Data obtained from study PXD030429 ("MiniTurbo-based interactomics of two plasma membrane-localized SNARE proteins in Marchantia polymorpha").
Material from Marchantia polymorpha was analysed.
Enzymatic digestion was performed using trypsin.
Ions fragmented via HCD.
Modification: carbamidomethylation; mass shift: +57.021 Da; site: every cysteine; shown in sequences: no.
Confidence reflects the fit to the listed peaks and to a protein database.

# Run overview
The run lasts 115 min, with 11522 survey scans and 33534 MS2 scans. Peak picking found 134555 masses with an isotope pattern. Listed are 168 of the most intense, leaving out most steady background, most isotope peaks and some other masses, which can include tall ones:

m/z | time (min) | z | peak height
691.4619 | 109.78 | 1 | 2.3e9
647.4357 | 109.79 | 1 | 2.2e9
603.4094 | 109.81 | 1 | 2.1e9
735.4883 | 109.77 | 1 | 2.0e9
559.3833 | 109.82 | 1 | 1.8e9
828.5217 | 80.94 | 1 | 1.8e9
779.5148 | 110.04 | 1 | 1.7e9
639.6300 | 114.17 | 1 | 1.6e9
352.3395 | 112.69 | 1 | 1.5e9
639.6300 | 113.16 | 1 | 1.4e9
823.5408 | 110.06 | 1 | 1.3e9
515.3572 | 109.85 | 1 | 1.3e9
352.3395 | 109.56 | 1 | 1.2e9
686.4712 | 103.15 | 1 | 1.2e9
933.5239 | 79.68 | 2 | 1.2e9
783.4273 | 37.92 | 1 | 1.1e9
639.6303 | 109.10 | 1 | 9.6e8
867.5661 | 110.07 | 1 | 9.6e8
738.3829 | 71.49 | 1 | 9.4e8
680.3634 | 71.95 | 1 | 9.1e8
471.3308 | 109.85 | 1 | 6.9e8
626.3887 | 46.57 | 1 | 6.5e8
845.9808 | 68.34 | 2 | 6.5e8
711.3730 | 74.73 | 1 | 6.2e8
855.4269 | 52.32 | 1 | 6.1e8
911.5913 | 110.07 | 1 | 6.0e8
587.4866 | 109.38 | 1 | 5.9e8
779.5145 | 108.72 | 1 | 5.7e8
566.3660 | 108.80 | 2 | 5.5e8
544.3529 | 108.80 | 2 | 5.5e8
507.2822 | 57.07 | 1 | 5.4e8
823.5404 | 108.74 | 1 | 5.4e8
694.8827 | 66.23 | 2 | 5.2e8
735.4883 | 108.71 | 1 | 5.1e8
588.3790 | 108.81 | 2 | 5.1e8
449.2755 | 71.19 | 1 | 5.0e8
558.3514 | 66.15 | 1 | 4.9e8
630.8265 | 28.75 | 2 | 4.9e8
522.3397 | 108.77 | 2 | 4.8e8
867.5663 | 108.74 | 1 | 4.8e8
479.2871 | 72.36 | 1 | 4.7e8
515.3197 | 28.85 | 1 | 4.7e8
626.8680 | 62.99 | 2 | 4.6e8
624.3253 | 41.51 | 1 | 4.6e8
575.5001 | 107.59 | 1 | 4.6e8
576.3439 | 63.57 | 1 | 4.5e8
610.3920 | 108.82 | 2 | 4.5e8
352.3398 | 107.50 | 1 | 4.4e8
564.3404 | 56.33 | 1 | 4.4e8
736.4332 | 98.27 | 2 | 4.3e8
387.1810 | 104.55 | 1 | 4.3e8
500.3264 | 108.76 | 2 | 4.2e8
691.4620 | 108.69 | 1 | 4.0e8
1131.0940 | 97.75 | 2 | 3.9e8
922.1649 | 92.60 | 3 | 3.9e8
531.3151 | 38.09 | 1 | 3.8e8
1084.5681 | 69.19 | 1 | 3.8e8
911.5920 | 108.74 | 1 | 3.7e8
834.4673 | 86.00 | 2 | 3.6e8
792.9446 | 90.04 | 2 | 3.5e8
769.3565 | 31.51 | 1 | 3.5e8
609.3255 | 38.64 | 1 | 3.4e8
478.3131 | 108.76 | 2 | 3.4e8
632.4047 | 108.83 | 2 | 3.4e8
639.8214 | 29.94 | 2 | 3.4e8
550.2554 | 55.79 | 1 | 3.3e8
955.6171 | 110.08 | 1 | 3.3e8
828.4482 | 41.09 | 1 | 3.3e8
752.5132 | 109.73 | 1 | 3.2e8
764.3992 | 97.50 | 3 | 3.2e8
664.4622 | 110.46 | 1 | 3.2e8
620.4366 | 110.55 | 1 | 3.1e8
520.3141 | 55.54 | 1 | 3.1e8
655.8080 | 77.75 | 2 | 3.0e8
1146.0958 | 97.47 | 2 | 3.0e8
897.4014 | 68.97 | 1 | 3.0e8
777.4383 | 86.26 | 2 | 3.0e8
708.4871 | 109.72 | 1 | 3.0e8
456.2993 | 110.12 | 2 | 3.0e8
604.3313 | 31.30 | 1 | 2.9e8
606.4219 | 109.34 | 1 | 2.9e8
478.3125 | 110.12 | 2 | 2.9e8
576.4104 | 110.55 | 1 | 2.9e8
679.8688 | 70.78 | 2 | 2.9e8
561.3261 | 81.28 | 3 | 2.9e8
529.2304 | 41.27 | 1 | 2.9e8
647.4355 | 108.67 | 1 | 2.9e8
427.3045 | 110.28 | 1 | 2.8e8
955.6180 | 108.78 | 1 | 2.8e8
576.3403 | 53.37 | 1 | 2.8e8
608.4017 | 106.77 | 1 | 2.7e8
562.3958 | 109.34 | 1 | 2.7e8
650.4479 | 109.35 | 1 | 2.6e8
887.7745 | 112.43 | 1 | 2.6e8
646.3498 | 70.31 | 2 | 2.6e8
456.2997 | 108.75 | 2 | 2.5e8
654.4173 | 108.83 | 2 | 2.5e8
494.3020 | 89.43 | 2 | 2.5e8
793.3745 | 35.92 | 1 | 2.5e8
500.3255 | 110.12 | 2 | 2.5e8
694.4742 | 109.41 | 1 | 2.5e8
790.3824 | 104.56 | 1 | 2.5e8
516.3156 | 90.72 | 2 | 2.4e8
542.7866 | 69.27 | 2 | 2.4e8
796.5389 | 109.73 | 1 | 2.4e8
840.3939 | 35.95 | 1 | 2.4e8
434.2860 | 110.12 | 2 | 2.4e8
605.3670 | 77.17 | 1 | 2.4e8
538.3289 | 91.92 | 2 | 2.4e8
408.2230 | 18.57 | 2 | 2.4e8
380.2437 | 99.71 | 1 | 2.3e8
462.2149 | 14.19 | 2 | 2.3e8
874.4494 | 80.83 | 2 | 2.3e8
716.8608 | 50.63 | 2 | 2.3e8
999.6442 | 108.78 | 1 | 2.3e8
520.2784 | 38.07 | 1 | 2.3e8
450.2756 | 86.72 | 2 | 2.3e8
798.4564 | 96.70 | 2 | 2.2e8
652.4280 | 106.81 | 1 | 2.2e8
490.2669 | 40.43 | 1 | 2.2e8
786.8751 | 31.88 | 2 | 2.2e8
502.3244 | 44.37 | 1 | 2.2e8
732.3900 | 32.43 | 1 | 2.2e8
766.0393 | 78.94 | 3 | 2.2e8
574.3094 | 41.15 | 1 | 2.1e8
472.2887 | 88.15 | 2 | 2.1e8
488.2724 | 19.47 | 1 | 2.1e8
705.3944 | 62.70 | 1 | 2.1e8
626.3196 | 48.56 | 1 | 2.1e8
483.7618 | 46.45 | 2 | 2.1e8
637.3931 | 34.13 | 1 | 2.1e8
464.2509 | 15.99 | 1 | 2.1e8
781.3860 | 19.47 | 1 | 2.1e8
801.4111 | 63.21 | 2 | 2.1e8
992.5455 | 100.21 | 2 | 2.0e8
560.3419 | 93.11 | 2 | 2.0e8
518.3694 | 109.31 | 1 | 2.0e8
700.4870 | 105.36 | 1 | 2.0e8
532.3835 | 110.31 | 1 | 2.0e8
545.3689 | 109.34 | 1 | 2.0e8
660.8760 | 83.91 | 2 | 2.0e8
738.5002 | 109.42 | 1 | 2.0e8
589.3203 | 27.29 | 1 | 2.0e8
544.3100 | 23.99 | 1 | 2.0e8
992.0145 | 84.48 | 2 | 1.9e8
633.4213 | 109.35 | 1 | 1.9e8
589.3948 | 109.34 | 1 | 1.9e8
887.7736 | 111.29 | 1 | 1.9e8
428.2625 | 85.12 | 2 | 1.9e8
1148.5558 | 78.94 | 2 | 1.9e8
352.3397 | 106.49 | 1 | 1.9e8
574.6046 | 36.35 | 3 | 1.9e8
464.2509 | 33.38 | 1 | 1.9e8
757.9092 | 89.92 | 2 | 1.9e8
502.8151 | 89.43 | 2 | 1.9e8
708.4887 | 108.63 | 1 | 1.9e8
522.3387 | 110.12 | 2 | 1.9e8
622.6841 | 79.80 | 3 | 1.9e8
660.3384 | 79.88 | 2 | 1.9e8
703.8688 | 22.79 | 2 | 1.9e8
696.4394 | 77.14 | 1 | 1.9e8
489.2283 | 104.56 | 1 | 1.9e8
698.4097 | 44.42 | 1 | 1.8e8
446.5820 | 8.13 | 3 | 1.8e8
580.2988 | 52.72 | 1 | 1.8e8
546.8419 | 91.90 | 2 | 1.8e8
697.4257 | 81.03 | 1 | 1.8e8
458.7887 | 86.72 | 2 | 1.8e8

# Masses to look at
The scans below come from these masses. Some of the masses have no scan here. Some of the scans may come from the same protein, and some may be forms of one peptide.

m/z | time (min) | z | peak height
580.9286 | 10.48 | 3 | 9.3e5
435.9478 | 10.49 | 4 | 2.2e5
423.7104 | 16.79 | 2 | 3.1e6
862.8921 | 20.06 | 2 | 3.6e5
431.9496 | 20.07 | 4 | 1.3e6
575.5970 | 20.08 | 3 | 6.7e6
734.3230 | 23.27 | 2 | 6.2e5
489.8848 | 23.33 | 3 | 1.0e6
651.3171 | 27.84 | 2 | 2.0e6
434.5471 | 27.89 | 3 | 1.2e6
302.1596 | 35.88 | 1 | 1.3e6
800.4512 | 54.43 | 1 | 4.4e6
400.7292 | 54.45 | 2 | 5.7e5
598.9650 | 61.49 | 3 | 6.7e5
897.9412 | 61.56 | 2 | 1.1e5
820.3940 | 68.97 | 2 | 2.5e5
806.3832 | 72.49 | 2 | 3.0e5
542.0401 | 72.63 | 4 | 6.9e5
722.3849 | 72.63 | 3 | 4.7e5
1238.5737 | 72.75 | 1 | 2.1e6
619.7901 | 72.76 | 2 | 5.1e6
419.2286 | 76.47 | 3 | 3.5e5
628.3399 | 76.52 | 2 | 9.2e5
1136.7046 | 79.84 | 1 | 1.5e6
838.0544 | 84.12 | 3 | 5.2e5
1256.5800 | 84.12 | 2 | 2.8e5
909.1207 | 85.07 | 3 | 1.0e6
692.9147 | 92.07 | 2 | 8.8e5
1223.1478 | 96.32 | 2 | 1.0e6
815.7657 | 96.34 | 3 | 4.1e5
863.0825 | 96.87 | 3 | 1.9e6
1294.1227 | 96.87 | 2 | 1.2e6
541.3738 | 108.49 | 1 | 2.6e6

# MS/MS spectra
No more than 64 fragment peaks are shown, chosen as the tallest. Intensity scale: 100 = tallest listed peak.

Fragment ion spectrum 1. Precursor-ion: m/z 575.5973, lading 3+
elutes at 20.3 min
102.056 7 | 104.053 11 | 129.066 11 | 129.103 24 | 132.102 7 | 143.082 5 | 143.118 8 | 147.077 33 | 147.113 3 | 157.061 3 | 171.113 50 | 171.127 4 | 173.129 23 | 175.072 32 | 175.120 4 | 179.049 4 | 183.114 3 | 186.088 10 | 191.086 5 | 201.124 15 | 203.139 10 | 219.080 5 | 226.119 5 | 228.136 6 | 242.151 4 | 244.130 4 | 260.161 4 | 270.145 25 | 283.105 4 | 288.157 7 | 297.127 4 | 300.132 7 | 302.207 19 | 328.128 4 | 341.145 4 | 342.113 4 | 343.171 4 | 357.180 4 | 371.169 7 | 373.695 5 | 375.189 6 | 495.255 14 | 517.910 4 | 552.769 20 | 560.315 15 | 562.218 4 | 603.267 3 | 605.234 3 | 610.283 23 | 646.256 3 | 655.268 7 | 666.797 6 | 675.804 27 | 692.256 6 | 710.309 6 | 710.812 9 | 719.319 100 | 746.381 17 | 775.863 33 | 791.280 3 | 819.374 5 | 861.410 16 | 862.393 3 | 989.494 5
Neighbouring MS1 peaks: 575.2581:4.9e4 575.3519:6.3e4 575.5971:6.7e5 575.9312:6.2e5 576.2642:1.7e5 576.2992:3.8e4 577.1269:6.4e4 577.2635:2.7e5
Marked peaks:
m/z 102.056: immonium E
m/z 104.053: immonium M
m/z 129.066: internal GA
m/z 129.103: y1-H2O
m/z 147.077: a2
m/z 147.113: y1
m/z 157.061: b2-H2O
m/z 173.129: internal SL-CO
m/z 175.072: b2
m/z 183.114: internal SL-H2O
m/z 191.086: internal SM-CO
m/z 201.124: internal SL
m/z 219.080: internal SM
m/z 244.130: internal DK
m/z 260.161: a3
m/z 270.145: b3-H2O
m/z 288.157: b3
m/z 357.180: b4-H2O
m/z 373.695: y7 2+
m/z 375.189: b4
m/z 495.255: y9 2+
m/z 552.769: y10 2+
m/z 560.315: y5
m/z 610.283: y11 2+
m/z 666.797: y12-H2O 2+
m/z 675.804: y12 2+
m/z 710.309: y13-H2O 2+
m/z 710.812: y13-NH3 2+
m/z 719.319: y13 2+
m/z 746.381: y7
m/z 775.863: y14 2+
m/z 819.374: y15 2+
m/z 861.410: y8
m/z 989.494: y9
Peptide: SSLSMDDKDGEGAREK
Match probability: 0.99
Alternatives: none close
Source protein: mitogen-activated protein kinase kinase (Mp_1g20240, A0AAF6AS73)

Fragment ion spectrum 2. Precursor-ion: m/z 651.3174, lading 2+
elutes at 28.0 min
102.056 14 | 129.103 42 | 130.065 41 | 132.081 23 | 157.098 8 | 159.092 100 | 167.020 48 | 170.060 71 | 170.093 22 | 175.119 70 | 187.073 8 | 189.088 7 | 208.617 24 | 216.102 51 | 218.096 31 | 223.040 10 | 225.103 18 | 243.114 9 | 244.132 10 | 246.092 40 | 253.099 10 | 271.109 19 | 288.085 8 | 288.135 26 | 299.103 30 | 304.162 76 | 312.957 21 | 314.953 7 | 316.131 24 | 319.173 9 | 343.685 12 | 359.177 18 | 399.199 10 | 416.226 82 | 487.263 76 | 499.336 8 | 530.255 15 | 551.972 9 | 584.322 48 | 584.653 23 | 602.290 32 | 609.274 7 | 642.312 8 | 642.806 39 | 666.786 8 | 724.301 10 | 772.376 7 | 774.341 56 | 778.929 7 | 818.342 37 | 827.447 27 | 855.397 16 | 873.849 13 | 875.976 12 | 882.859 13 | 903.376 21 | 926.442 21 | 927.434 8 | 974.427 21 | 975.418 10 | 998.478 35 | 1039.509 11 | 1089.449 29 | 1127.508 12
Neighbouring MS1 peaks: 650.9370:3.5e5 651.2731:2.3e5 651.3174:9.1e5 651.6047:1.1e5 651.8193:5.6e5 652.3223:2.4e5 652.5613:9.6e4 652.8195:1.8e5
Marked peaks:
m/z 102.056: immonium E
m/z 175.119: y1
m/z 218.096: a2
m/z 246.092: b2
m/z 304.162: y2
m/z 343.685: y5 2+
m/z 359.177: b3
m/z 399.199: y6-H2O 2+
m/z 530.255: y4
m/z 642.312: p-H2O 2+
m/z 642.806: p-NH3 2+
m/z 772.376: b7
m/z 855.397: y7-NH3
m/z 926.442: y8-NH3
m/z 998.478: b9
m/z 1039.509: y9-NH3
m/z 1127.508: b10
Peptide: NMLAGERPEER
Match probability: 0.99
Alternatives: none close
Source protein: mitogen-activated protein kinase kinase (Mp_1g20240, A0AAF6AS73)

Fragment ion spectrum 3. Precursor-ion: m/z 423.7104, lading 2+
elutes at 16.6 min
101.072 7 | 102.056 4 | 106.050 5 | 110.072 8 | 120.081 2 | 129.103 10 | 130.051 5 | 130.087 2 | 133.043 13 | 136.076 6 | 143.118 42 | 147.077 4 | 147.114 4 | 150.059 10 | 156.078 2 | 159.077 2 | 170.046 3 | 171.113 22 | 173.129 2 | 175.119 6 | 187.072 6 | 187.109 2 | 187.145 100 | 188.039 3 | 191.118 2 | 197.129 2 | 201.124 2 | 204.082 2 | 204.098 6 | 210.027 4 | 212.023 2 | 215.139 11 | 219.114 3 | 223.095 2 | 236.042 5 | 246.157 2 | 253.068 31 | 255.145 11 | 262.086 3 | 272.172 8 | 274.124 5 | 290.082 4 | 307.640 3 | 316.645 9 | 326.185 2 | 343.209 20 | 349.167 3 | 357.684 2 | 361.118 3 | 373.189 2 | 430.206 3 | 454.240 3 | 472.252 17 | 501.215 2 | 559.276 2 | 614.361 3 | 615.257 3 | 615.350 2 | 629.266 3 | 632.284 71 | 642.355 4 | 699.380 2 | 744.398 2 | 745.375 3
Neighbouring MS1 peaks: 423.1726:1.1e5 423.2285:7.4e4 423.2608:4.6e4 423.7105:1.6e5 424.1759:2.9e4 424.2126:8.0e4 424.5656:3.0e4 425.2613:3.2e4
Marked peaks:
m/z 102.056: immonium E
m/z 133.043: immonium C(cam)
m/z 175.119: y1
m/z 187.145: a2
m/z 197.129: b2-H2O
m/z 215.139: b2
m/z 255.145: y2-NH3
m/z 262.086: internal CE-CO
m/z 272.172: y2
m/z 274.124: internal LC
m/z 290.082: internal CE
m/z 307.640: y5-H2O 2+
m/z 316.645: y5 2+
m/z 326.185: y3-NH3
m/z 343.209: y3
m/z 361.118: internal CEA
m/z 373.189: y6 2+
m/z 454.240: y4-H2O
m/z 472.252: y4
m/z 615.257: y5-NH3
m/z 632.284: y5
Peptide: TLCEAPR
Match probability: 0.99
Alternatives: none close
Source protein: mitogen-activated protein kinase kinase (Mp_1g20240, A0AAF6AS73)

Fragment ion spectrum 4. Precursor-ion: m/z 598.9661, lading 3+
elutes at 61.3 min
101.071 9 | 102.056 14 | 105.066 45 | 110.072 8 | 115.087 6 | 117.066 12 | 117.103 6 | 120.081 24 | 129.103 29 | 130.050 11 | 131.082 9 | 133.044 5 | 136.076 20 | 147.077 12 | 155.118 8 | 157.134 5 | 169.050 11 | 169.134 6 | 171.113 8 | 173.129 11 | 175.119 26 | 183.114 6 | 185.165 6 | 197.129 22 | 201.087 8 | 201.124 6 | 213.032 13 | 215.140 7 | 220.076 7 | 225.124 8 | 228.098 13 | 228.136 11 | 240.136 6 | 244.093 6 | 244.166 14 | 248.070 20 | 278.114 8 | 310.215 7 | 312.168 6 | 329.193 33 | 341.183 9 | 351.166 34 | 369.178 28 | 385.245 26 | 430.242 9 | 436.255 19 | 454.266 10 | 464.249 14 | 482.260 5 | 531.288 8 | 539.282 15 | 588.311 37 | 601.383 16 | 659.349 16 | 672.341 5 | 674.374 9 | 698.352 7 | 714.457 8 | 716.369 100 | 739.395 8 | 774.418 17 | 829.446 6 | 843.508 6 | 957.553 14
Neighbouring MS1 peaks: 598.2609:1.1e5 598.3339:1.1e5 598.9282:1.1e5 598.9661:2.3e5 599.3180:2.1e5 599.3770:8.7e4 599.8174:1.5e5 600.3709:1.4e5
Marked peaks:
m/z 101.071: immonium Q
m/z 102.056: immonium E
m/z 133.044: immonium C(cam)
m/z 136.076: immonium Y
m/z 175.119: y1
m/z 220.076: a2
m/z 248.070: b2
m/z 601.383: y5
m/z 674.374: y11 2+
m/z 714.457: y6
m/z 774.418: y13 2+
m/z 843.508: y7
m/z 957.553: y8
Peptide: SCAEYNINELGLQKR
Match probability: 0.99
Alternatives: none close
Source protein: mitogen-activated protein kinase kinase (Mp_1g20240, A0AAF6AS73)

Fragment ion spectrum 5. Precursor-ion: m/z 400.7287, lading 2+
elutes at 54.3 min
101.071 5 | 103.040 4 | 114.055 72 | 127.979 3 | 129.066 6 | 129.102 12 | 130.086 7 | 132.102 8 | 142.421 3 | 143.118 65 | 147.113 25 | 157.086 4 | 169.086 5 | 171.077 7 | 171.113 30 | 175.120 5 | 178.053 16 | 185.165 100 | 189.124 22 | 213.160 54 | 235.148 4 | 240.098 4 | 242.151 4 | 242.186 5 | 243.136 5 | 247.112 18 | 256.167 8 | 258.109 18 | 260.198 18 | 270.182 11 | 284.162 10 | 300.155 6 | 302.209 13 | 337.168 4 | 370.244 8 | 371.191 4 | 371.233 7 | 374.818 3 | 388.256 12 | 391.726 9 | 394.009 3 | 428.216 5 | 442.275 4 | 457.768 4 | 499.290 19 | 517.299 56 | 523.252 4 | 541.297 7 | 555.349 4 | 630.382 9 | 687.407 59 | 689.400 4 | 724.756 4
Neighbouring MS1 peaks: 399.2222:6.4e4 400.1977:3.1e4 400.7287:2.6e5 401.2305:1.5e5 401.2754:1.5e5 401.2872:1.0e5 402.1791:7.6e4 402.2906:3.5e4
Marked peaks:
m/z 101.071: immonium Q
m/z 114.055: b1
m/z 129.102: y1-H2O
m/z 130.086: y1-NH3
m/z 147.113: y1
m/z 171.077: b2
m/z 242.186: y2-H2O
m/z 256.167: a3
m/z 260.198: y2
m/z 284.162: b3
m/z 300.155: internal GLE
m/z 370.244: y3-H2O
m/z 371.191: internal LEQ
m/z 371.233: y3-NH3
m/z 388.256: y3
m/z 391.726: p-H2O 2+
m/z 428.216: internal GLEQ
m/z 499.290: y4-H2O
m/z 517.299: y4
m/z 523.252: b5-H2O
m/z 630.382: y5
m/z 687.407: y6
Peptide: (+42.01)-AGLEQLK
Match probability: 0.99
Alternatives: none close
Source protein: mitogen-activated protein kinase kinase (Mp_1g20240, A0AAF6AS73)

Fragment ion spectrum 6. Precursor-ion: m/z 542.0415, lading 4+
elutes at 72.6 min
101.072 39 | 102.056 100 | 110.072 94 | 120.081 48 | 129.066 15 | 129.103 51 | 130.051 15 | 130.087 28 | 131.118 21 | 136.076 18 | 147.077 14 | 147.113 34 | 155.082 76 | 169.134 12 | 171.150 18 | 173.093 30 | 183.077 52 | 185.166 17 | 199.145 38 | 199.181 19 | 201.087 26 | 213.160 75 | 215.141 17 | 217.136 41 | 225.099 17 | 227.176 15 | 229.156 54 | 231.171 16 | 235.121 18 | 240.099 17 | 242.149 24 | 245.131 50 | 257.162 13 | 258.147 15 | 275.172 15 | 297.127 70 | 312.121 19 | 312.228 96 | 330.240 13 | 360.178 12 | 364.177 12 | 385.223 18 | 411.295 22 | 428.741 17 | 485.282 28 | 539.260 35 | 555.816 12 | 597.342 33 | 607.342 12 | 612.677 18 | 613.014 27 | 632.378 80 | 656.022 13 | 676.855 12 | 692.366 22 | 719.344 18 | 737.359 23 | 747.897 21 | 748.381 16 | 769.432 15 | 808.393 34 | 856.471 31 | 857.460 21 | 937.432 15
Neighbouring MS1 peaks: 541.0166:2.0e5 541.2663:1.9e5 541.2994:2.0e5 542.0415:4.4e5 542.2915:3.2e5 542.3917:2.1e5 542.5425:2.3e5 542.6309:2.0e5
Marked peaks:
m/z 101.072: immonium Q
m/z 102.056: a1
m/z 110.072: immonium H
m/z 120.081: immonium F
m/z 129.103: y1-H2O
m/z 130.087: y1-NH3
m/z 147.113: y1
m/z 173.093: a2
m/z 183.077: b2-H2O
m/z 199.181: internal LL-CO
m/z 201.087: b2
m/z 217.136: internal PF-CO
m/z 225.099: internal SH
m/z 227.176: internal LL
m/z 235.121: internal HP
m/z 242.149: internal QL
m/z 245.131: internal PF
m/z 257.162: y2-H2O
m/z 258.147: y2-NH3
m/z 275.172: y2
m/z 312.121: b3-H2O
m/z 385.223: y6 2+
m/z 428.741: y7 2+
m/z 485.282: y8 2+
m/z 539.260: b5-H2O
m/z 597.342: y10-NH3 2+
m/z 612.677: y16 3+
m/z 613.014: y16 3+ M+1
m/z 632.378: y5
m/z 737.359: b7-H2O
m/z 747.897: y13-NH3 2+
m/z 769.432: y6
m/z 808.393: b8-H2O
m/z 856.471: y7
m/z 937.432: b9-H2O
Peptide: EAEARPTAEQLLSHPFIQK
Match probability: 0.90
Alternatives: none close
Source protein: mitogen-activated protein kinase kinase (Mp_1g20240, A0AAF6AS73)

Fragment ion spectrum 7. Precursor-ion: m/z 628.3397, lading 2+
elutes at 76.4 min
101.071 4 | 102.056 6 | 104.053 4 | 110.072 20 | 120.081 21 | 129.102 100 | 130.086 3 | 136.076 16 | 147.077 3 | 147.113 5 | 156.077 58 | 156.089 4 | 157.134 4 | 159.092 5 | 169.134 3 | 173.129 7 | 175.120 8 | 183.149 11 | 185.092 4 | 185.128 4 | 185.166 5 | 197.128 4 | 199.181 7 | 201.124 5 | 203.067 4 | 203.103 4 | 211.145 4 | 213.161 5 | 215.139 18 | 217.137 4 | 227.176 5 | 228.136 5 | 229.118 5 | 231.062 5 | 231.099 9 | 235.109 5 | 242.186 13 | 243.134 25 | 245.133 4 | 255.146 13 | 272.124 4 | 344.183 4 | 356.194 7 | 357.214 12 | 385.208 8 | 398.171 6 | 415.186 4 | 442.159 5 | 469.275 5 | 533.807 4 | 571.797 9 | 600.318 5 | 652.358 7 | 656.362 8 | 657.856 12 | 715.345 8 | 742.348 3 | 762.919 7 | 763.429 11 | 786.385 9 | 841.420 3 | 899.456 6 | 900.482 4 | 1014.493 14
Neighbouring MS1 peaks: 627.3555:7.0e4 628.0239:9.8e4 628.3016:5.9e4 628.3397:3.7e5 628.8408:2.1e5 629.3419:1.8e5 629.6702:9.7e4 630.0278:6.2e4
Marked peaks:
m/z 104.053: immonium M
m/z 110.072: immonium H
m/z 156.077: y1
m/z 242.186: b2
m/z 255.146: y2
m/z 356.194: y3
m/z 357.214: b3
m/z 415.186: internal DLAD
m/z 469.275: y4
m/z 571.797: y10 2+
m/z 600.318: y5
m/z 656.362: b6
m/z 715.345: y6
m/z 786.385: y7
m/z 900.482: b8
m/z 1014.493: y9
Peptide: LKDLADMLTVH
Match probability: 0.99
Alternatives: none close
Source protein: mitogen-activated protein kinase kinase (Mp_1g20240, A0AAF6AS73)

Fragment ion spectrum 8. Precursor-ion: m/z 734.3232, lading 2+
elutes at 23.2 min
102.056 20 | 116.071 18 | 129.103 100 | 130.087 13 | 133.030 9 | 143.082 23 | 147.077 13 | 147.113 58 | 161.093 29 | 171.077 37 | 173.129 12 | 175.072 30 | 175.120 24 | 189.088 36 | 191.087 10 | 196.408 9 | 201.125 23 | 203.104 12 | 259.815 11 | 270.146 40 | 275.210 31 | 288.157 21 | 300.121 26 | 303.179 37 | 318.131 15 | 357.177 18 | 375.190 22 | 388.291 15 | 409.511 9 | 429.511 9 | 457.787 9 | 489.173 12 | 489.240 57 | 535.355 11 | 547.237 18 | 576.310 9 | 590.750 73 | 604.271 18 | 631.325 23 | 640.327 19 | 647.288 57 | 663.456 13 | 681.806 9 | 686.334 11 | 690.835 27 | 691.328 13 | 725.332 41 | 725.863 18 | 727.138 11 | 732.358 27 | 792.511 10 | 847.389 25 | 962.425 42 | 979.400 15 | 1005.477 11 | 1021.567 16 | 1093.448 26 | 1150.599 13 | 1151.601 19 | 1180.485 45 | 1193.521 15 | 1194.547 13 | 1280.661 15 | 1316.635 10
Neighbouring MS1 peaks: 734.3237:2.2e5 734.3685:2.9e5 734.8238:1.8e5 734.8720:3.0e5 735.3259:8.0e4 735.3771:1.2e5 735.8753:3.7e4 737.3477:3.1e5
Against scan 1, the neutral mass is about 257.14 Da lighter. The peaks in common include that scan's b2, b3 and b4. Shifted by that mass, divided by the ion's charge: that scan's y5 to 303.179 (y3 here), y7 to 489.240 (y5 here), y8 to 604.271 (y6 here), y9 to 732.358 (y7 here), y12 2+ to 547.237 (y10 2+ here).
Marked peaks:
m/z 102.056: immonium E
m/z 147.077: a2
m/z 173.129: internal SL-CO
m/z 175.072: b2
m/z 175.120: y1
m/z 201.125: internal SL
m/z 270.146: b3-H2O
m/z 288.157: b3
m/z 303.179: y3
m/z 357.177: b4-H2O
m/z 375.190: b4
m/z 489.240: y5
m/z 547.237: y10 2+
m/z 590.750: y11 2+
m/z 604.271: y6
m/z 647.288: y12 2+
m/z 681.806: y13-H2O 2+
m/z 725.332: p-H2O 2+
m/z 732.358: y7
m/z 847.389: y8
m/z 962.425: y9
m/z 979.400: b9
m/z 1093.448: y10
m/z 1180.485: y11
Peptide: SSLSMDDKDGEGAR
Match probability: 0.99
Alternatives: none close
Source protein: mitogen-activated protein kinase kinase (Mp_1g20240, A0AAF6AS73)

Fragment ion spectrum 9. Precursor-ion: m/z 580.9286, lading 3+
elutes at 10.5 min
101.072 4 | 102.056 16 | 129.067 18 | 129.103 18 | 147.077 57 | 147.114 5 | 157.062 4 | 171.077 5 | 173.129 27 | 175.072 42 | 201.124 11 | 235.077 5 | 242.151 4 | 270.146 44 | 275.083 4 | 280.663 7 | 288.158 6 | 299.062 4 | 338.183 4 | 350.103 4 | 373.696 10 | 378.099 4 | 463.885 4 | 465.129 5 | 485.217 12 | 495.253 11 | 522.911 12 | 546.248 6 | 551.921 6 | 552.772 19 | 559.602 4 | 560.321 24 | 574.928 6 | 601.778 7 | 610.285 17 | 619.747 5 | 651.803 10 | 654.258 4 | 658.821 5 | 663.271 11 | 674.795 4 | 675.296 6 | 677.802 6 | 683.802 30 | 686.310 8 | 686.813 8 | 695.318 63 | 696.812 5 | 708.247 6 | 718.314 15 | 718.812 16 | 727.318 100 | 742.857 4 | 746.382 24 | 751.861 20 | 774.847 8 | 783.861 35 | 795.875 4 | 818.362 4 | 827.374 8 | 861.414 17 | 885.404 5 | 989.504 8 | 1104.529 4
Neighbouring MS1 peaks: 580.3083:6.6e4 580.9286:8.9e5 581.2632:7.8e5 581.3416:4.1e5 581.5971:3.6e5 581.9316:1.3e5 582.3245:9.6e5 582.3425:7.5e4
Compared with scan 1, this peptide measures about 15.99 Da heavier. Recurring here: scan 1's y5, y7, y7 2+, y8, y9, y9 2+, y10 2+ and y11 2+. Moved by the same mass, divided by the ion's charge: scan 1's y12 2+ to 683.802, y13 2+ to 727.318, y14 2+ to 783.861, y15 2+ to 827.374.
Marked peaks:
m/z 101.072: internal GA-CO
m/z 102.056: immonium E
m/z 129.067: internal GA
m/z 129.103: y1-H2O
m/z 147.077: a2
m/z 147.114: y1
m/z 157.062: b2-H2O
m/z 173.129: internal SL-CO
m/z 175.072: b2
m/z 201.124: internal SL
m/z 235.077: internal SM(+15.99)
m/z 270.146: b3-H2O
m/z 280.663: y5 2+
m/z 288.158: b3
m/z 350.103: internal SM(+15.99)D
m/z 373.696: y7 2+
m/z 378.099: internal M(+15.99)DD
m/z 465.129: internal SM(+15.99)DD
m/z 485.217: y13 3+
m/z 495.253: y9 2+
m/z 522.911: y14 3+
m/z 551.921: y15 3+
m/z 552.772: y10 2+
m/z 559.602: p-CH4SO 3+
m/z 560.321: y5
m/z 574.928: p-H2O 3+
m/z 601.778: y11-NH3 2+
m/z 610.285: y11 2+
m/z 619.747: b12 2+
m/z 651.803: y12-CH4SO 2+
m/z 674.795: y12-H2O 2+
m/z 675.296: y12-NH3 2+
m/z 683.802: y12 2+
m/z 695.318: y13-CH4SO 2+
m/z 718.314: y13-H2O 2+
m/z 718.812: y13-NH3 2+
m/z 727.318: y13 2+
m/z 746.382: y7
m/z 751.861: y14-CH4SO 2+
m/z 774.847: y14-H2O 2+
m/z 783.861: y14 2+
m/z 818.362: y15-H2O 2+
m/z 827.374: y15 2+
m/z 861.414: y8
m/z 989.504: y9
m/z 1104.529: y10
Peptide: SSLSM(+15.99)DDKDGEGAREK
Match probability: 0.99
Alternatives: none close
Source protein: mitogen-activated protein kinase kinase (Mp_1g20240, A0AAF6AS73)

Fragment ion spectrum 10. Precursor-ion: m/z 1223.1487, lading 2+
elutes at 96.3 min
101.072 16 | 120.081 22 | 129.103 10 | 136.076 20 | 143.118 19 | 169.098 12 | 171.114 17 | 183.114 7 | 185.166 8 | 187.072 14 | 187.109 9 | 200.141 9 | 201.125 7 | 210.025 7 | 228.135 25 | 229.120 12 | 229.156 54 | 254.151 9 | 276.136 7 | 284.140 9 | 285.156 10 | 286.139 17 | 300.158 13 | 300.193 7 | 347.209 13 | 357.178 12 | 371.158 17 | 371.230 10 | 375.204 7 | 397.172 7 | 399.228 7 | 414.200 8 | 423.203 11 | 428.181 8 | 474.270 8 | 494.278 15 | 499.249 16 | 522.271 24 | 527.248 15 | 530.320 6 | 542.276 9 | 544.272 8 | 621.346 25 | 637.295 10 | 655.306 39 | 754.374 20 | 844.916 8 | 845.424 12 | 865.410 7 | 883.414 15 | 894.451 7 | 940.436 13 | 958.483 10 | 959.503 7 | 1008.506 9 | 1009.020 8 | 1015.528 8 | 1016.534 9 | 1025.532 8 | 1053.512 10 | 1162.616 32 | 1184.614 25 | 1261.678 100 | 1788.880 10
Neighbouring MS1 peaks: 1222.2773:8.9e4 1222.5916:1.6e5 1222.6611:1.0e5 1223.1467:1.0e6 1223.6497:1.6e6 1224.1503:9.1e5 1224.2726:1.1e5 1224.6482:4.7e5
Marked peaks:
m/z 101.072: immonium Q
m/z 120.081: immonium F
m/z 143.118: a2
m/z 171.114: b2
m/z 200.141: a3
m/z 228.135: b3
m/z 276.136: internal AGF
m/z 285.156: internal GVQ
m/z 286.139: internal VEG
m/z 300.158: internal EGI
m/z 347.209: a4
m/z 357.178: internal QVE
m/z 371.158: internal PTGD
m/z 375.204: b4
m/z 399.228: internal VEGI
m/z 414.200: internal QVEG
m/z 423.203: internal AGFF
m/z 428.181: internal PTGDG
m/z 494.278: a5
m/z 522.271: b5
m/z 527.248: internal PTGDGV
m/z 530.320: y5
m/z 621.346: b6
m/z 844.916: b17 2+
m/z 845.424: b17 2+ M+1
m/z 894.451: b18 2+
m/z 958.483: b19 2+
m/z 1015.528: b10
m/z 1016.534: b10 M+1
m/z 1162.616: b11
m/z 1184.614: y12
m/z 1261.678: b12
Peptide: VAGFFVVGTHFVPTGDGVQVEGIL
Match probability: 0.90
Alternatives: none close
Source protein: mitogen-activated protein kinase kinase (Mp_1g20240, A0AAF6AS73)

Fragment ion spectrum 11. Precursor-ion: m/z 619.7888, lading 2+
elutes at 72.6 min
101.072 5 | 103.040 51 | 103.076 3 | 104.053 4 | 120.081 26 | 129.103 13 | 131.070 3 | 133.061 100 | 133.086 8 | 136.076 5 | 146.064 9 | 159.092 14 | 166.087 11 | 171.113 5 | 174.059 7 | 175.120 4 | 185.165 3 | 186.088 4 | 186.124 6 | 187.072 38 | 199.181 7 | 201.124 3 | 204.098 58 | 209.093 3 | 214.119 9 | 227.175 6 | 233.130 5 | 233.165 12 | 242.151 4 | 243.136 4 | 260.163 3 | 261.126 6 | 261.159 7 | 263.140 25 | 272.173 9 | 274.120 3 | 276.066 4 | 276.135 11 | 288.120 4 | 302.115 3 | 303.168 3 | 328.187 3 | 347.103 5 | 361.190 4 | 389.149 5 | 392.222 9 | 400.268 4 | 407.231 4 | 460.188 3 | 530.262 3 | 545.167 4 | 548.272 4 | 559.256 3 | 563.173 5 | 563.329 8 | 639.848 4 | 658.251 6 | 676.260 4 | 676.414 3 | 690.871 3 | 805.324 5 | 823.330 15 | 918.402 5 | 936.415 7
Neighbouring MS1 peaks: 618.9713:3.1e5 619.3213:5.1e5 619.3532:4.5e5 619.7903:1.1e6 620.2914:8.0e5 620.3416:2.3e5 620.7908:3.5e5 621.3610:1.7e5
Marked peaks:
m/z 120.081: immonium F
m/z 133.061: y1
m/z 171.113: internal VA
m/z 186.088: y2-H2O
m/z 187.072: y2-NH3
m/z 201.124: internal LS
m/z 204.098: y2
m/z 233.165: a2
m/z 261.159: b2
m/z 276.066: internal CD
m/z 288.120: internal SEA
m/z 303.168: y3
m/z 328.187: internal DLV
m/z 347.103: internal ACD
m/z 389.149: internal CDL
m/z 460.188: internal ACDL
m/z 530.262: b5-H2O
m/z 548.272: b5
m/z 805.324: b7-H2O
m/z 823.330: b7
m/z 918.402: b8-H2O
m/z 936.415: b8
Peptide: FLSEACDLVAN
Match probability: 0.99
Alternatives: none close
Source protein: Small ribosomal subunit protein uS2c (rps2, P06354)

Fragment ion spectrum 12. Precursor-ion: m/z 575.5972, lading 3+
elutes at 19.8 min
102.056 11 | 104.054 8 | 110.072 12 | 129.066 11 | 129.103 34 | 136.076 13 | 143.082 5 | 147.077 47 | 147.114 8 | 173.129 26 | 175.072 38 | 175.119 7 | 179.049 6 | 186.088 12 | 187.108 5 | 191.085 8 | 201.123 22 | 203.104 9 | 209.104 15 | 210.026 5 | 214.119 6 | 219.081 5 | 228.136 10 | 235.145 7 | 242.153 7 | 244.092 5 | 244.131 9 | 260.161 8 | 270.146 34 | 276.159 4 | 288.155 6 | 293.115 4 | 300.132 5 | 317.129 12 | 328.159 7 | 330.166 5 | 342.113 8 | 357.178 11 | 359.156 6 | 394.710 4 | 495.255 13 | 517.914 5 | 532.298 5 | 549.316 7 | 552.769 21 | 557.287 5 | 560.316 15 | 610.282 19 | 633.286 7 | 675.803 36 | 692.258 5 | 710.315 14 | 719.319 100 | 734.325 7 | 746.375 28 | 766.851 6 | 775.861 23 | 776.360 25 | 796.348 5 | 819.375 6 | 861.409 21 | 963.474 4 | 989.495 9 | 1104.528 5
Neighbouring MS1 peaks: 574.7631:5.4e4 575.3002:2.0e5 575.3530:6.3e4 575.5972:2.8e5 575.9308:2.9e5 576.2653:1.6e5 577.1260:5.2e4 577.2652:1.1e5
The same precursor as scan 1. Shared peaks include scan 1's y9, y9 2+, y10 2+, y11 2+, y12 2+, y13 2+, y14 2+ and y15 2+.
Marked peaks:
m/z 102.056: immonium E
m/z 104.054: immonium M
m/z 129.066: internal GA
m/z 129.103: y1-H2O
m/z 147.077: a2
m/z 147.114: y1
m/z 173.129: internal SL-CO
m/z 175.072: b2
m/z 191.085: internal SM-CO
m/z 201.123: internal SL
m/z 219.081: internal SM
m/z 244.092: internal GEG
m/z 244.131: internal DK
m/z 260.161: a3
m/z 270.146: b3-H2O
m/z 276.159: y2
m/z 288.155: b3
m/z 357.178: b4-H2O
m/z 359.156: internal DDK
m/z 495.255: y9 2+
m/z 552.769: y10 2+
m/z 560.316: y5
m/z 610.282: y11 2+
m/z 675.803: y12 2+
m/z 710.315: y13-H2O 2+
m/z 719.319: y13 2+
m/z 746.375: y7
m/z 766.851: y14-H2O 2+
m/z 775.861: y14 2+
m/z 776.360: y14 2+ M+1
m/z 819.375: y15 2+
m/z 861.409: y8
m/z 989.495: y9
m/z 1104.528: y10
Peptide: SSLSMDDKDGEGAREK
Match probability: 0.99
Alternatives: none close
Source protein: mitogen-activated protein kinase kinase (Mp_1g20240, A0AAF6AS73)

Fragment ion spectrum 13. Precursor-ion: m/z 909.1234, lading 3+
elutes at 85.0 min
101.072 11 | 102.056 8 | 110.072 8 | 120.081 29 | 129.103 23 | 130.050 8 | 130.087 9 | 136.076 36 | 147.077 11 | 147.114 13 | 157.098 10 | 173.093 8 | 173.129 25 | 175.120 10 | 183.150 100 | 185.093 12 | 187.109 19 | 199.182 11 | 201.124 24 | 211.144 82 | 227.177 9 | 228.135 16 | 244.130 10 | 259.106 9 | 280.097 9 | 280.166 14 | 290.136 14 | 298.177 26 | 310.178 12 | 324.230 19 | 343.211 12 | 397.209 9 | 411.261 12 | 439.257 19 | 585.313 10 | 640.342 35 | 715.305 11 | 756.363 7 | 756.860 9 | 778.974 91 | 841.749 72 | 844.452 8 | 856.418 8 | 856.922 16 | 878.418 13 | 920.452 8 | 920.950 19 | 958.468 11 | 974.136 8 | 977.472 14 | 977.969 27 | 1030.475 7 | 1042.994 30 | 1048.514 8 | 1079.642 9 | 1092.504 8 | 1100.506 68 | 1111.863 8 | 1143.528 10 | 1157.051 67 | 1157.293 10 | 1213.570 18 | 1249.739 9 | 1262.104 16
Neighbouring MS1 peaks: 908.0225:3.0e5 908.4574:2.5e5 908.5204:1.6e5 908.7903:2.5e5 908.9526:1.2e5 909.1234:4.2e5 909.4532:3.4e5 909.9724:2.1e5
Marked peaks:
m/z 101.072: immonium Q
m/z 129.103: y1-H2O
m/z 130.087: y1-NH3
m/z 136.076: immonium Y
m/z 147.077: y2-NH3 2+
m/z 147.114: y1
m/z 173.129: a2
m/z 201.124: b2
m/z 280.166: b3-H2O
m/z 298.177: b3
m/z 310.178: y2
m/z 324.230: internal PLL
m/z 397.209: y3
m/z 411.261: b4
m/z 439.257: internal PLLD
m/z 715.305: y6
m/z 756.363: y13 2+
m/z 756.860: y13 2+ M+1
m/z 841.749: y22 3+
m/z 856.418: y15 2+
m/z 856.922: y15 2+ M+1
m/z 920.452: y16 2+
m/z 920.950: y16 2+ M+1
m/z 977.472: y17 2+
m/z 977.969: y17 2+ M+1
m/z 1042.994: y18 2+
m/z 1100.506: y19 2+
m/z 1143.528: y10
m/z 1157.051: y20 2+
m/z 1262.104: y22 2+
Peptide: LSPLLDMNQSLRPDLSIDCSASYK at M+2
Match probability: 0.99
Alternatives: none close
Source protein: mitogen-activated protein kinase kinase (Mp_1g20240, A0AAF6AS73)

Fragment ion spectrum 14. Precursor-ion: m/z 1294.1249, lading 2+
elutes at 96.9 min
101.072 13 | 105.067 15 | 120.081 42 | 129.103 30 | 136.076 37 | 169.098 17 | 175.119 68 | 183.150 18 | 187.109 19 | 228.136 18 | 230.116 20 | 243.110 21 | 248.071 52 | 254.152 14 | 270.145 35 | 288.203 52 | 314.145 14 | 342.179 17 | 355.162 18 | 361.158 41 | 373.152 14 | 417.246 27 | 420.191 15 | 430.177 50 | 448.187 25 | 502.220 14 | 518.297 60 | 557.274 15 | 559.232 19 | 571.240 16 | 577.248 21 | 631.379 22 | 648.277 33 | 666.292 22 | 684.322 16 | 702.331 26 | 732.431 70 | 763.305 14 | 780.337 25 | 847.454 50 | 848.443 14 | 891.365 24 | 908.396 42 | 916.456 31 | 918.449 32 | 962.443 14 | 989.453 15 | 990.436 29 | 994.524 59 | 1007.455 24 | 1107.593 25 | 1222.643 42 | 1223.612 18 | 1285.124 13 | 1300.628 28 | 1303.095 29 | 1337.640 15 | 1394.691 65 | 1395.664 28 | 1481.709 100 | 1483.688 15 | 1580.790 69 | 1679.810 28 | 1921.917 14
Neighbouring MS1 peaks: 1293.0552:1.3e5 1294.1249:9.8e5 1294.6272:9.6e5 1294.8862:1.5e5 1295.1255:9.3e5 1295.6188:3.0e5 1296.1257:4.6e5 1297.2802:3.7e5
Marked peaks:
m/z 101.072: immonium Q
m/z 120.081: immonium F
m/z 169.098: internal VS-H2O
m/z 175.119: y1
m/z 187.109: internal VS
m/z 228.136: internal QV
m/z 243.110: internal NQ
m/z 248.071: b2
m/z 288.203: y2
m/z 314.145: internal ANQ
m/z 342.179: internal NQV
m/z 361.158: b3
m/z 417.246: y3
m/z 420.191: a4
m/z 430.177: b4-H2O
m/z 448.187: b4
m/z 518.297: y4
m/z 577.248: b5-H2O
m/z 631.379: y5
m/z 648.277: b6-H2O
m/z 666.292: b6
m/z 732.431: y6
m/z 763.305: b7-NH3
m/z 780.337: b7
m/z 847.454: y7
m/z 891.365: b8-NH3
m/z 908.396: b8
m/z 989.453: b9-H2O
m/z 990.436: b9-NH3
m/z 994.524: y8
m/z 1007.455: b9
m/z 1107.593: y9
m/z 1222.643: y10
m/z 1285.124: p-H2O 2+
m/z 1337.640: y11
m/z 1394.691: y12
m/z 1481.709: y13
m/z 1580.790: y14
Peptide: SCLSFANQVVSGDDIFDTLTEIR
Match probability: 0.99
Alternatives: none close
Source protein: mitogen-activated protein kinase kinase (Mp_1g20240, A0AAF6AS73)

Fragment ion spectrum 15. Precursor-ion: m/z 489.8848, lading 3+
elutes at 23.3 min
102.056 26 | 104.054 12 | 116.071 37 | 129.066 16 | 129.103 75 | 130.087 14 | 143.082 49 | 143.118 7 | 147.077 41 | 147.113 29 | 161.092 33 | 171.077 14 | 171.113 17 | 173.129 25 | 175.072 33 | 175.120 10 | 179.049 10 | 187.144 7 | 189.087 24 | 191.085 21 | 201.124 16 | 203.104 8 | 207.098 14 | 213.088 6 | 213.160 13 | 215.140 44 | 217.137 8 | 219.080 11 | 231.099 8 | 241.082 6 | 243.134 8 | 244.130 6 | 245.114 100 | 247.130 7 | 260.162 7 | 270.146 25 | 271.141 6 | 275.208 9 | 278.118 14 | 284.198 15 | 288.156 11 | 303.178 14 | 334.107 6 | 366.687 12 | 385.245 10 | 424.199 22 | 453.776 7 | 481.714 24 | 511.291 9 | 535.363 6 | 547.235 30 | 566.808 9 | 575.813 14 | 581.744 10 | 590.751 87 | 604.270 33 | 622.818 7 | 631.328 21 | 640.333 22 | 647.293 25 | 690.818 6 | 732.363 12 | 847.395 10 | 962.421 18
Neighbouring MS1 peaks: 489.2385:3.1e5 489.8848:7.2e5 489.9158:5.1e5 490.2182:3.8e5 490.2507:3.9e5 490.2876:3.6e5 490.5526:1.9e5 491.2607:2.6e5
The same neutral mass as scan 8, in a different charge state and at about the same time. Recurring here: that scan's y3, y6, y7, y8, y9, y10 2+, y11 2+ and y12 2+.
Marked peaks:
m/z 102.056: immonium E
m/z 104.054: immonium M
m/z 147.077: a2
m/z 175.072: b2
m/z 175.120: y1
m/z 260.162: a3
m/z 270.146: b3-H2O
m/z 288.156: b3
m/z 303.178: y3
m/z 334.107: internal SMD
m/z 366.687: y7 2+
m/z 424.199: y8 2+
m/z 481.714: y9 2+
m/z 547.235: y10 2+
m/z 581.744: y11-H2O 2+
m/z 590.751: y11 2+
m/z 604.270: y6
m/z 647.293: y12 2+
m/z 732.363: y7
m/z 847.395: y8
m/z 962.421: y9
Peptide: SSLSMDDKDGEGAR
Match probability: 0.99
Alternatives: none close
Source protein: mitogen-activated protein kinase kinase (Mp_1g20240, A0AAF6AS73)

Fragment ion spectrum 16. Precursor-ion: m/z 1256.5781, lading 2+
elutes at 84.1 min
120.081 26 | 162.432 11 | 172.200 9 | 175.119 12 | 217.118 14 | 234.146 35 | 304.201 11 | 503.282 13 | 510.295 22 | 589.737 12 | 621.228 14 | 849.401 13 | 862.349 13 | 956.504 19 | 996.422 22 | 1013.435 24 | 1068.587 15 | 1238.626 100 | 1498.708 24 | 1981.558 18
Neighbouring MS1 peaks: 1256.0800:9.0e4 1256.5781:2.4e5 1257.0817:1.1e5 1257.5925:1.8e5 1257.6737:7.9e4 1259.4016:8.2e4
Marked peaks:
m/z 120.081: immonium F
m/z 217.118: y2-NH3
m/z 234.146: y2
m/z 510.295: y4
m/z 621.228: b6-H2O
m/z 996.422: b9-NH3
m/z 1013.435: b9
m/z 1238.626: y12
m/z 1498.708: y14
Peptide: MGSFSEQFVMEPGESTGSLYISK at M+1
Match probability: 0.60
Alternatives: none close
Source protein: mitogen-activated protein kinase kinase (Mp_1g20240, A0AAF6AS73), if the peptide is right

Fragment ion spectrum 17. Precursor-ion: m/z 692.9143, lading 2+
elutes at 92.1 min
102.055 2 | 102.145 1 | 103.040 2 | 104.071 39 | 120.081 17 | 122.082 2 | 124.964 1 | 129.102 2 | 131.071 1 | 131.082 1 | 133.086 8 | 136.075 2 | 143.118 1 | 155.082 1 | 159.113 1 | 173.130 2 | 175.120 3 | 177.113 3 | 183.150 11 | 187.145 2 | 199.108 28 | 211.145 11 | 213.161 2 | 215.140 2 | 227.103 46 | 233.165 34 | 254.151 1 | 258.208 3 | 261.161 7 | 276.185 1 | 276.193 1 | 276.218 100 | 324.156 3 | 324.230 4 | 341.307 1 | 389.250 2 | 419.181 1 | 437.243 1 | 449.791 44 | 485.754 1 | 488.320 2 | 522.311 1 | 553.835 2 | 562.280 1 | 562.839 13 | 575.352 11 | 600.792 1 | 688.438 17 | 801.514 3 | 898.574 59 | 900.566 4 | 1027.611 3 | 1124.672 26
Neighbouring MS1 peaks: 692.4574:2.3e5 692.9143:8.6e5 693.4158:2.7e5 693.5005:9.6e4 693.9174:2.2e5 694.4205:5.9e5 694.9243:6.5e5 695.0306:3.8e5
Marked peaks:
m/z 102.055: immonium E
m/z 120.081: immonium F
m/z 175.120: y1
m/z 183.150: internal IP-CO
m/z 187.145: internal IT-CO
m/z 199.108: internal PE-CO
m/z 211.145: internal IP
m/z 213.161: internal VI
m/z 215.140: internal IT
m/z 227.103: internal PE
m/z 233.165: a2
m/z 261.161: b2
m/z 324.156: internal PEP
m/z 324.230: internal PIL
m/z 389.250: y3
m/z 437.243: internal IPEP
m/z 449.791: y8 2+
m/z 488.320: y4
m/z 553.835: y10-H2O 2+
m/z 562.839: y10 2+
m/z 575.352: y5
m/z 688.438: y6
m/z 801.514: y7
m/z 898.574: y8
m/z 1027.611: y9
m/z 1124.672: y10
Peptide: FIPEPILSVITR
Match probability: 0.99
Alternatives: none close
Source protein: mitogen-activated protein kinase kinase (Mp_1g20240, A0AAF6AS73)

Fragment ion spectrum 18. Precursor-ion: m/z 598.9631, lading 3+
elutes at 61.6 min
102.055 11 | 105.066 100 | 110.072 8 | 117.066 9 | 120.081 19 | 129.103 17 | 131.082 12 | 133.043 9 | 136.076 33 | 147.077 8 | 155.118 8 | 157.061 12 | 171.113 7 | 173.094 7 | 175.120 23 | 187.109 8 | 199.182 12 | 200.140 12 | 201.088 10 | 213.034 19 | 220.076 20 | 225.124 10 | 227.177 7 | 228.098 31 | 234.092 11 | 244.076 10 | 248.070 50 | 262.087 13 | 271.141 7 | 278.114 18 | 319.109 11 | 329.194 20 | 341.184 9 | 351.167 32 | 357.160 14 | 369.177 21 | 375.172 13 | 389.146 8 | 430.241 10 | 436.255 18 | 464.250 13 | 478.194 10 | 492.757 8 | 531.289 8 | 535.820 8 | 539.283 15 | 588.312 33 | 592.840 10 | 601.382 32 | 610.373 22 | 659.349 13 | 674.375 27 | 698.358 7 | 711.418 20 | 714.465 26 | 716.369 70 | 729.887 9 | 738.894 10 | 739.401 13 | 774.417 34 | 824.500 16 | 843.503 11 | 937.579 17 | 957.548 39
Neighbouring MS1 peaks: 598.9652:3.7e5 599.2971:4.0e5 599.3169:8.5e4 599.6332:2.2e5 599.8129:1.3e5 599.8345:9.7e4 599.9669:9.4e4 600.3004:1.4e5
Same precursor as scan 4 and at about the same time. The peaks in common include that scan's b2, y1, y5, y6, y7, y8, y11 2+ and y13 2+.
Marked peaks:
m/z 102.055: immonium E
m/z 133.043: immonium C(cam)
m/z 136.076: immonium Y
m/z 175.120: y1
m/z 220.076: a2
m/z 248.070: b2
m/z 319.109: b3
m/z 478.194: internal AEYN
m/z 535.820: y9 2+
m/z 592.840: y10 2+
m/z 601.382: y5
m/z 674.375: y11 2+
m/z 714.465: y6
m/z 729.887: y12-H2O 2+
m/z 738.894: y12 2+
m/z 739.401: y12 2+ M+1
m/z 774.417: y13 2+
m/z 843.503: y7
m/z 957.548: y8
Peptide: SCAEYNINELGLQKR
Match probability: 0.99
Alternatives: none close
Source protein: mitogen-activated protein kinase kinase (Mp_1g20240, A0AAF6AS73)
Further peaks fit a co-eluting peptide: CTLLTPQPLR/2 at m/z 599.83, with b2 262.087, b3 375.172, y5 610.373, y6 711.418, y7 824.500, y8 937.579

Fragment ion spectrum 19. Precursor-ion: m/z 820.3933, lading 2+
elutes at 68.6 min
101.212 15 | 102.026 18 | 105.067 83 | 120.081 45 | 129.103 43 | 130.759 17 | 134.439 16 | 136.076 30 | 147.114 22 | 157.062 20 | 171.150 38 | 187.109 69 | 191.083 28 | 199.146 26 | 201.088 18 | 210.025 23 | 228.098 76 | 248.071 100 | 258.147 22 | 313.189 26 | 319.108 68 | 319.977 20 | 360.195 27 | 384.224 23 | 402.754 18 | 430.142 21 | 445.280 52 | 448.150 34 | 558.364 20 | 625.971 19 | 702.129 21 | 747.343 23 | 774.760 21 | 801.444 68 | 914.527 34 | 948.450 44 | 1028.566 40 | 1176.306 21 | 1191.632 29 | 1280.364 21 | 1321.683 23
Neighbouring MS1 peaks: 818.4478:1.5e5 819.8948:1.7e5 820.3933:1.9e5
Marked peaks:
m/z 129.103: y1-H2O
m/z 136.076: immonium Y
m/z 147.114: y1
m/z 248.071: b2
m/z 258.147: y2-NH3
m/z 319.108: b3
m/z 430.142: b4-H2O
m/z 445.280: y4
m/z 448.150: b4
m/z 558.364: y5
m/z 801.444: y7
m/z 914.527: y8
m/z 1028.566: y9
m/z 1191.632: y10
Peptide: SCAEYNINELGLQK at M+1
Match probability: 0.99
Alternatives: none close
Source protein: mitogen-activated protein kinase kinase (Mp_1g20240, A0AAF6AS73)

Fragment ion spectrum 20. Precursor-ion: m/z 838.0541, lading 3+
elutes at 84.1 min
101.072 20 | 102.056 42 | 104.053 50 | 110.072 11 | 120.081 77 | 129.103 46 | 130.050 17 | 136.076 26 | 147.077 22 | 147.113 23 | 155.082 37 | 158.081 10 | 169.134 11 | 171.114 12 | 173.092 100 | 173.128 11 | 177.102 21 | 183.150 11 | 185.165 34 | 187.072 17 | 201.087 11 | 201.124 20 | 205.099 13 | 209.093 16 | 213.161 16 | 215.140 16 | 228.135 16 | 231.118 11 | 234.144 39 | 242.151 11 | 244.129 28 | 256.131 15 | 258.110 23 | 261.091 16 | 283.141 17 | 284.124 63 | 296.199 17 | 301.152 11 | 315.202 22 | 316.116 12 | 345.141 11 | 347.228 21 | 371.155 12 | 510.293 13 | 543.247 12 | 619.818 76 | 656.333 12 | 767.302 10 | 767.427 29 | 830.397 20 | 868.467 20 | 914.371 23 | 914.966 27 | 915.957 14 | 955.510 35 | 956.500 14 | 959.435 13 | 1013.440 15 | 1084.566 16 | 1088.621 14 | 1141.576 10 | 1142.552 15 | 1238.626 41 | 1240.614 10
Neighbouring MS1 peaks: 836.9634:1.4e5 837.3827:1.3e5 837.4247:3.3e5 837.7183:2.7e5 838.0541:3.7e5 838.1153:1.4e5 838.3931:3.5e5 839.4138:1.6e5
Marked peaks:
m/z 101.072: immonium Q
m/z 102.056: immonium E
m/z 104.053: immonium M
m/z 120.081: immonium F
m/z 129.103: y1-H2O
m/z 136.076: immonium Y
m/z 147.113: y1
m/z 234.144: y2
m/z 284.124: internal EPG
m/z 345.141: internal SEQ
m/z 347.228: y3
m/z 371.155: internal PGES
m/z 510.293: y4
m/z 619.818: y12 2+
m/z 767.302: b7
m/z 767.427: y7
m/z 868.467: y8
m/z 914.371: b8
m/z 955.510: y9
m/z 1013.440: b9
m/z 1084.566: y10
m/z 1141.576: y11
m/z 1238.626: y12
Peptide: MGSFSEQFVMEPGESTGSLYISK at M+1
Match probability: 0.99
Alternatives: none close
Source protein: mitogen-activated protein kinase kinase (Mp_1g20240, A0AAF6AS73)

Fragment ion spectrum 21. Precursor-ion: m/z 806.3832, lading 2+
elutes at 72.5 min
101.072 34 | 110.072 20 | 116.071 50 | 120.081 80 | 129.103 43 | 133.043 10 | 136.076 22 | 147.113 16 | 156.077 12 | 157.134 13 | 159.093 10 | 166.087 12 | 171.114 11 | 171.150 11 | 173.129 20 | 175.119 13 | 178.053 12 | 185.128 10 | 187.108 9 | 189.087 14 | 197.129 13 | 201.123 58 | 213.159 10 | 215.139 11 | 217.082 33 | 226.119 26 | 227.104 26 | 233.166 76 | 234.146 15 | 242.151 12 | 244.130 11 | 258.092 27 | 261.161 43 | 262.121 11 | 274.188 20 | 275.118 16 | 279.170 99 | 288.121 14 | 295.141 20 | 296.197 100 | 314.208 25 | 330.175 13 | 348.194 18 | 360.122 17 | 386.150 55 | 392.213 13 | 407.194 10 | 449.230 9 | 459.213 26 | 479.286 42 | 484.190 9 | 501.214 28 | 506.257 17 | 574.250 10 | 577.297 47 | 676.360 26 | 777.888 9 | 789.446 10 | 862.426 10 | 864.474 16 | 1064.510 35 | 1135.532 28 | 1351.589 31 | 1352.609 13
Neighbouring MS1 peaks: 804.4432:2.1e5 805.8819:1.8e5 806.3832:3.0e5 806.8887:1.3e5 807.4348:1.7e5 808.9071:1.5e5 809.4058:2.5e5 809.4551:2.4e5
Compared with scan 11, the neutral mass is about 373.19 Da heavier. The peaks in common include that scan's b2. Shifted by that mass: that scan's y1 to 506.257 (y5 here), y2 to 577.297 (y6 here), y3 to 676.360 (y7 here).
Marked peaks:
m/z 120.081: immonium F
m/z 129.103: y1-H2O
m/z 133.043: immonium C(cam)
m/z 147.113: y1
m/z 233.166: a2
m/z 234.146: y2
m/z 261.161: b2
m/z 288.121: internal SEA
m/z 330.175: b3-H2O
m/z 348.194: b3
m/z 392.213: y4
m/z 506.257: y5
m/z 577.297: y6
m/z 676.360: y7
m/z 789.446: y8
m/z 1064.510: y10
m/z 1135.532: y11
Peptide: FLSEACDLVANASSK
Match probability: 0.90
Alternatives: none close
Source protein: Small ribosomal subunit protein uS2c (rps2, P06354)

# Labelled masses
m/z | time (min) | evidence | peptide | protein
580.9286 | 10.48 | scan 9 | SSLSM(+15.99)DDKDGEGAREK | mitogen-activated protein kinase kinase (A0AAF6AS73)
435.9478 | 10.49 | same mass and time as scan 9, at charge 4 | SSLSM(+15.99)DDKDGEGAREK | mitogen-activated protein kinase kinase (A0AAF6AS73)
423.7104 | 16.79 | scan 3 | TLCEAPR | mitogen-activated protein kinase kinase (A0AAF6AS73)
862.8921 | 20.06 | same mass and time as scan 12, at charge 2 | SSLSMDDKDGEGAREK | mitogen-activated protein kinase kinase (A0AAF6AS73)
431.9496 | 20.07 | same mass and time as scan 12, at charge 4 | SSLSMDDKDGEGAREK | mitogen-activated protein kinase kinase (A0AAF6AS73)
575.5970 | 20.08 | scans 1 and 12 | SSLSMDDKDGEGAREK | mitogen-activated protein kinase kinase (A0AAF6AS73)
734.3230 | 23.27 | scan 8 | SSLSMDDKDGEGAR | mitogen-activated protein kinase kinase (A0AAF6AS73)
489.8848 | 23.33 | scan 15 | SSLSMDDKDGEGAR | mitogen-activated protein kinase kinase (A0AAF6AS73)
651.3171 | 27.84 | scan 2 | NMLAGERPEER | mitogen-activated protein kinase kinase (A0AAF6AS73)
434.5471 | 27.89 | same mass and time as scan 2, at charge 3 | NMLAGERPEER | mitogen-activated protein kinase kinase (A0AAF6AS73)
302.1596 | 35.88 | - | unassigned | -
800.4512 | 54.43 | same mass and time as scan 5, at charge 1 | (+42.01)-AGLEQLK | mitogen-activated protein kinase kinase (A0AAF6AS73)
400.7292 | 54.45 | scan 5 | (+42.01)-AGLEQLK | mitogen-activated protein kinase kinase (A0AAF6AS73)
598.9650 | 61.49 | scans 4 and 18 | SCAEYNINELGLQKR | mitogen-activated protein kinase kinase (A0AAF6AS73)
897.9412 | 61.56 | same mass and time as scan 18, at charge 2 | SCAEYNINELGLQKR | mitogen-activated protein kinase kinase (A0AAF6AS73)
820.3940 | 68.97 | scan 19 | SCAEYNINELGLQK at M+1 | mitogen-activated protein kinase kinase (A0AAF6AS73)
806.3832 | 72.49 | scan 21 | FLSEACDLVANASSK | rps2
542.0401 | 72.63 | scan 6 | EAEARPTAEQLLSHPFIQK | mitogen-activated protein kinase kinase (A0AAF6AS73)
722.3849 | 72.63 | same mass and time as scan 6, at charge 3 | EAEARPTAEQLLSHPFIQK | mitogen-activated protein kinase kinase (A0AAF6AS73)
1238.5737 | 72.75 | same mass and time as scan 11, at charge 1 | FLSEACDLVAN | rps2
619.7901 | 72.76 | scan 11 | FLSEACDLVAN | rps2
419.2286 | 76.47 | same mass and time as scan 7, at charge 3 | LKDLADMLTVH | mitogen-activated protein kinase kinase (A0AAF6AS73)
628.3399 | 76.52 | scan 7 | LKDLADMLTVH | mitogen-activated protein kinase kinase (A0AAF6AS73)
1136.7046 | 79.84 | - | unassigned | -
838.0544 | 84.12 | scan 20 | MGSFSEQFVMEPGESTGSLYISK at M+1 | mitogen-activated protein kinase kinase (A0AAF6AS73)
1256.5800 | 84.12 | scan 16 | MGSFSEQFVMEPGESTGSLYISK at M+1 (uncertain) | mitogen-activated protein kinase kinase (A0AAF6AS73), if the peptide is right
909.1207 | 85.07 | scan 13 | LSPLLDMNQSLRPDLSIDCSASYK at M+2 | mitogen-activated protein kinase kinase (A0AAF6AS73)
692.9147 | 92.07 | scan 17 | FIPEPILSVITR | mitogen-activated protein kinase kinase (A0AAF6AS73)
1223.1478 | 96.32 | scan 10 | VAGFFVVGTHFVPTGDGVQVEGIL | mitogen-activated protein kinase kinase (A0AAF6AS73)
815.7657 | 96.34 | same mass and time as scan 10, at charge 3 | VAGFFVVGTHFVPTGDGVQVEGIL | mitogen-activated protein kinase kinase (A0AAF6AS73)
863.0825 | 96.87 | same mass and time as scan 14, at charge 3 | SCLSFANQVVSGDDIFDTLTEIR | mitogen-activated protein kinase kinase (A0AAF6AS73)
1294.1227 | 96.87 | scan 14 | SCLSFANQVVSGDDIFDTLTEIR | mitogen-activated protein kinase kinase (A0AAF6AS73)
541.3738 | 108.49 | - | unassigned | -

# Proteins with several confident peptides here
- Scans 1, 2, 3, 4, 5, 6, 7, 8, 9, 10, 12, 13, 14, 15, 17, 18, 19 and 20: 14 peptides of mitogen-activated protein kinase kinase (Mp_1g20240, A0AAF6AS73). These scans cover residues 2-8, 11-34, 47-77, 134-140, 180-191, 326-344, 366-376, 399-432, 454-477 and 489-511 of its 518 residues. Scan 16 may belong here too.
- Scans 11 and 21: 2 peptides of Small ribosomal subunit protein uS2c (rps2, P06354). These scans cover residues 53-67 of its 235 residues.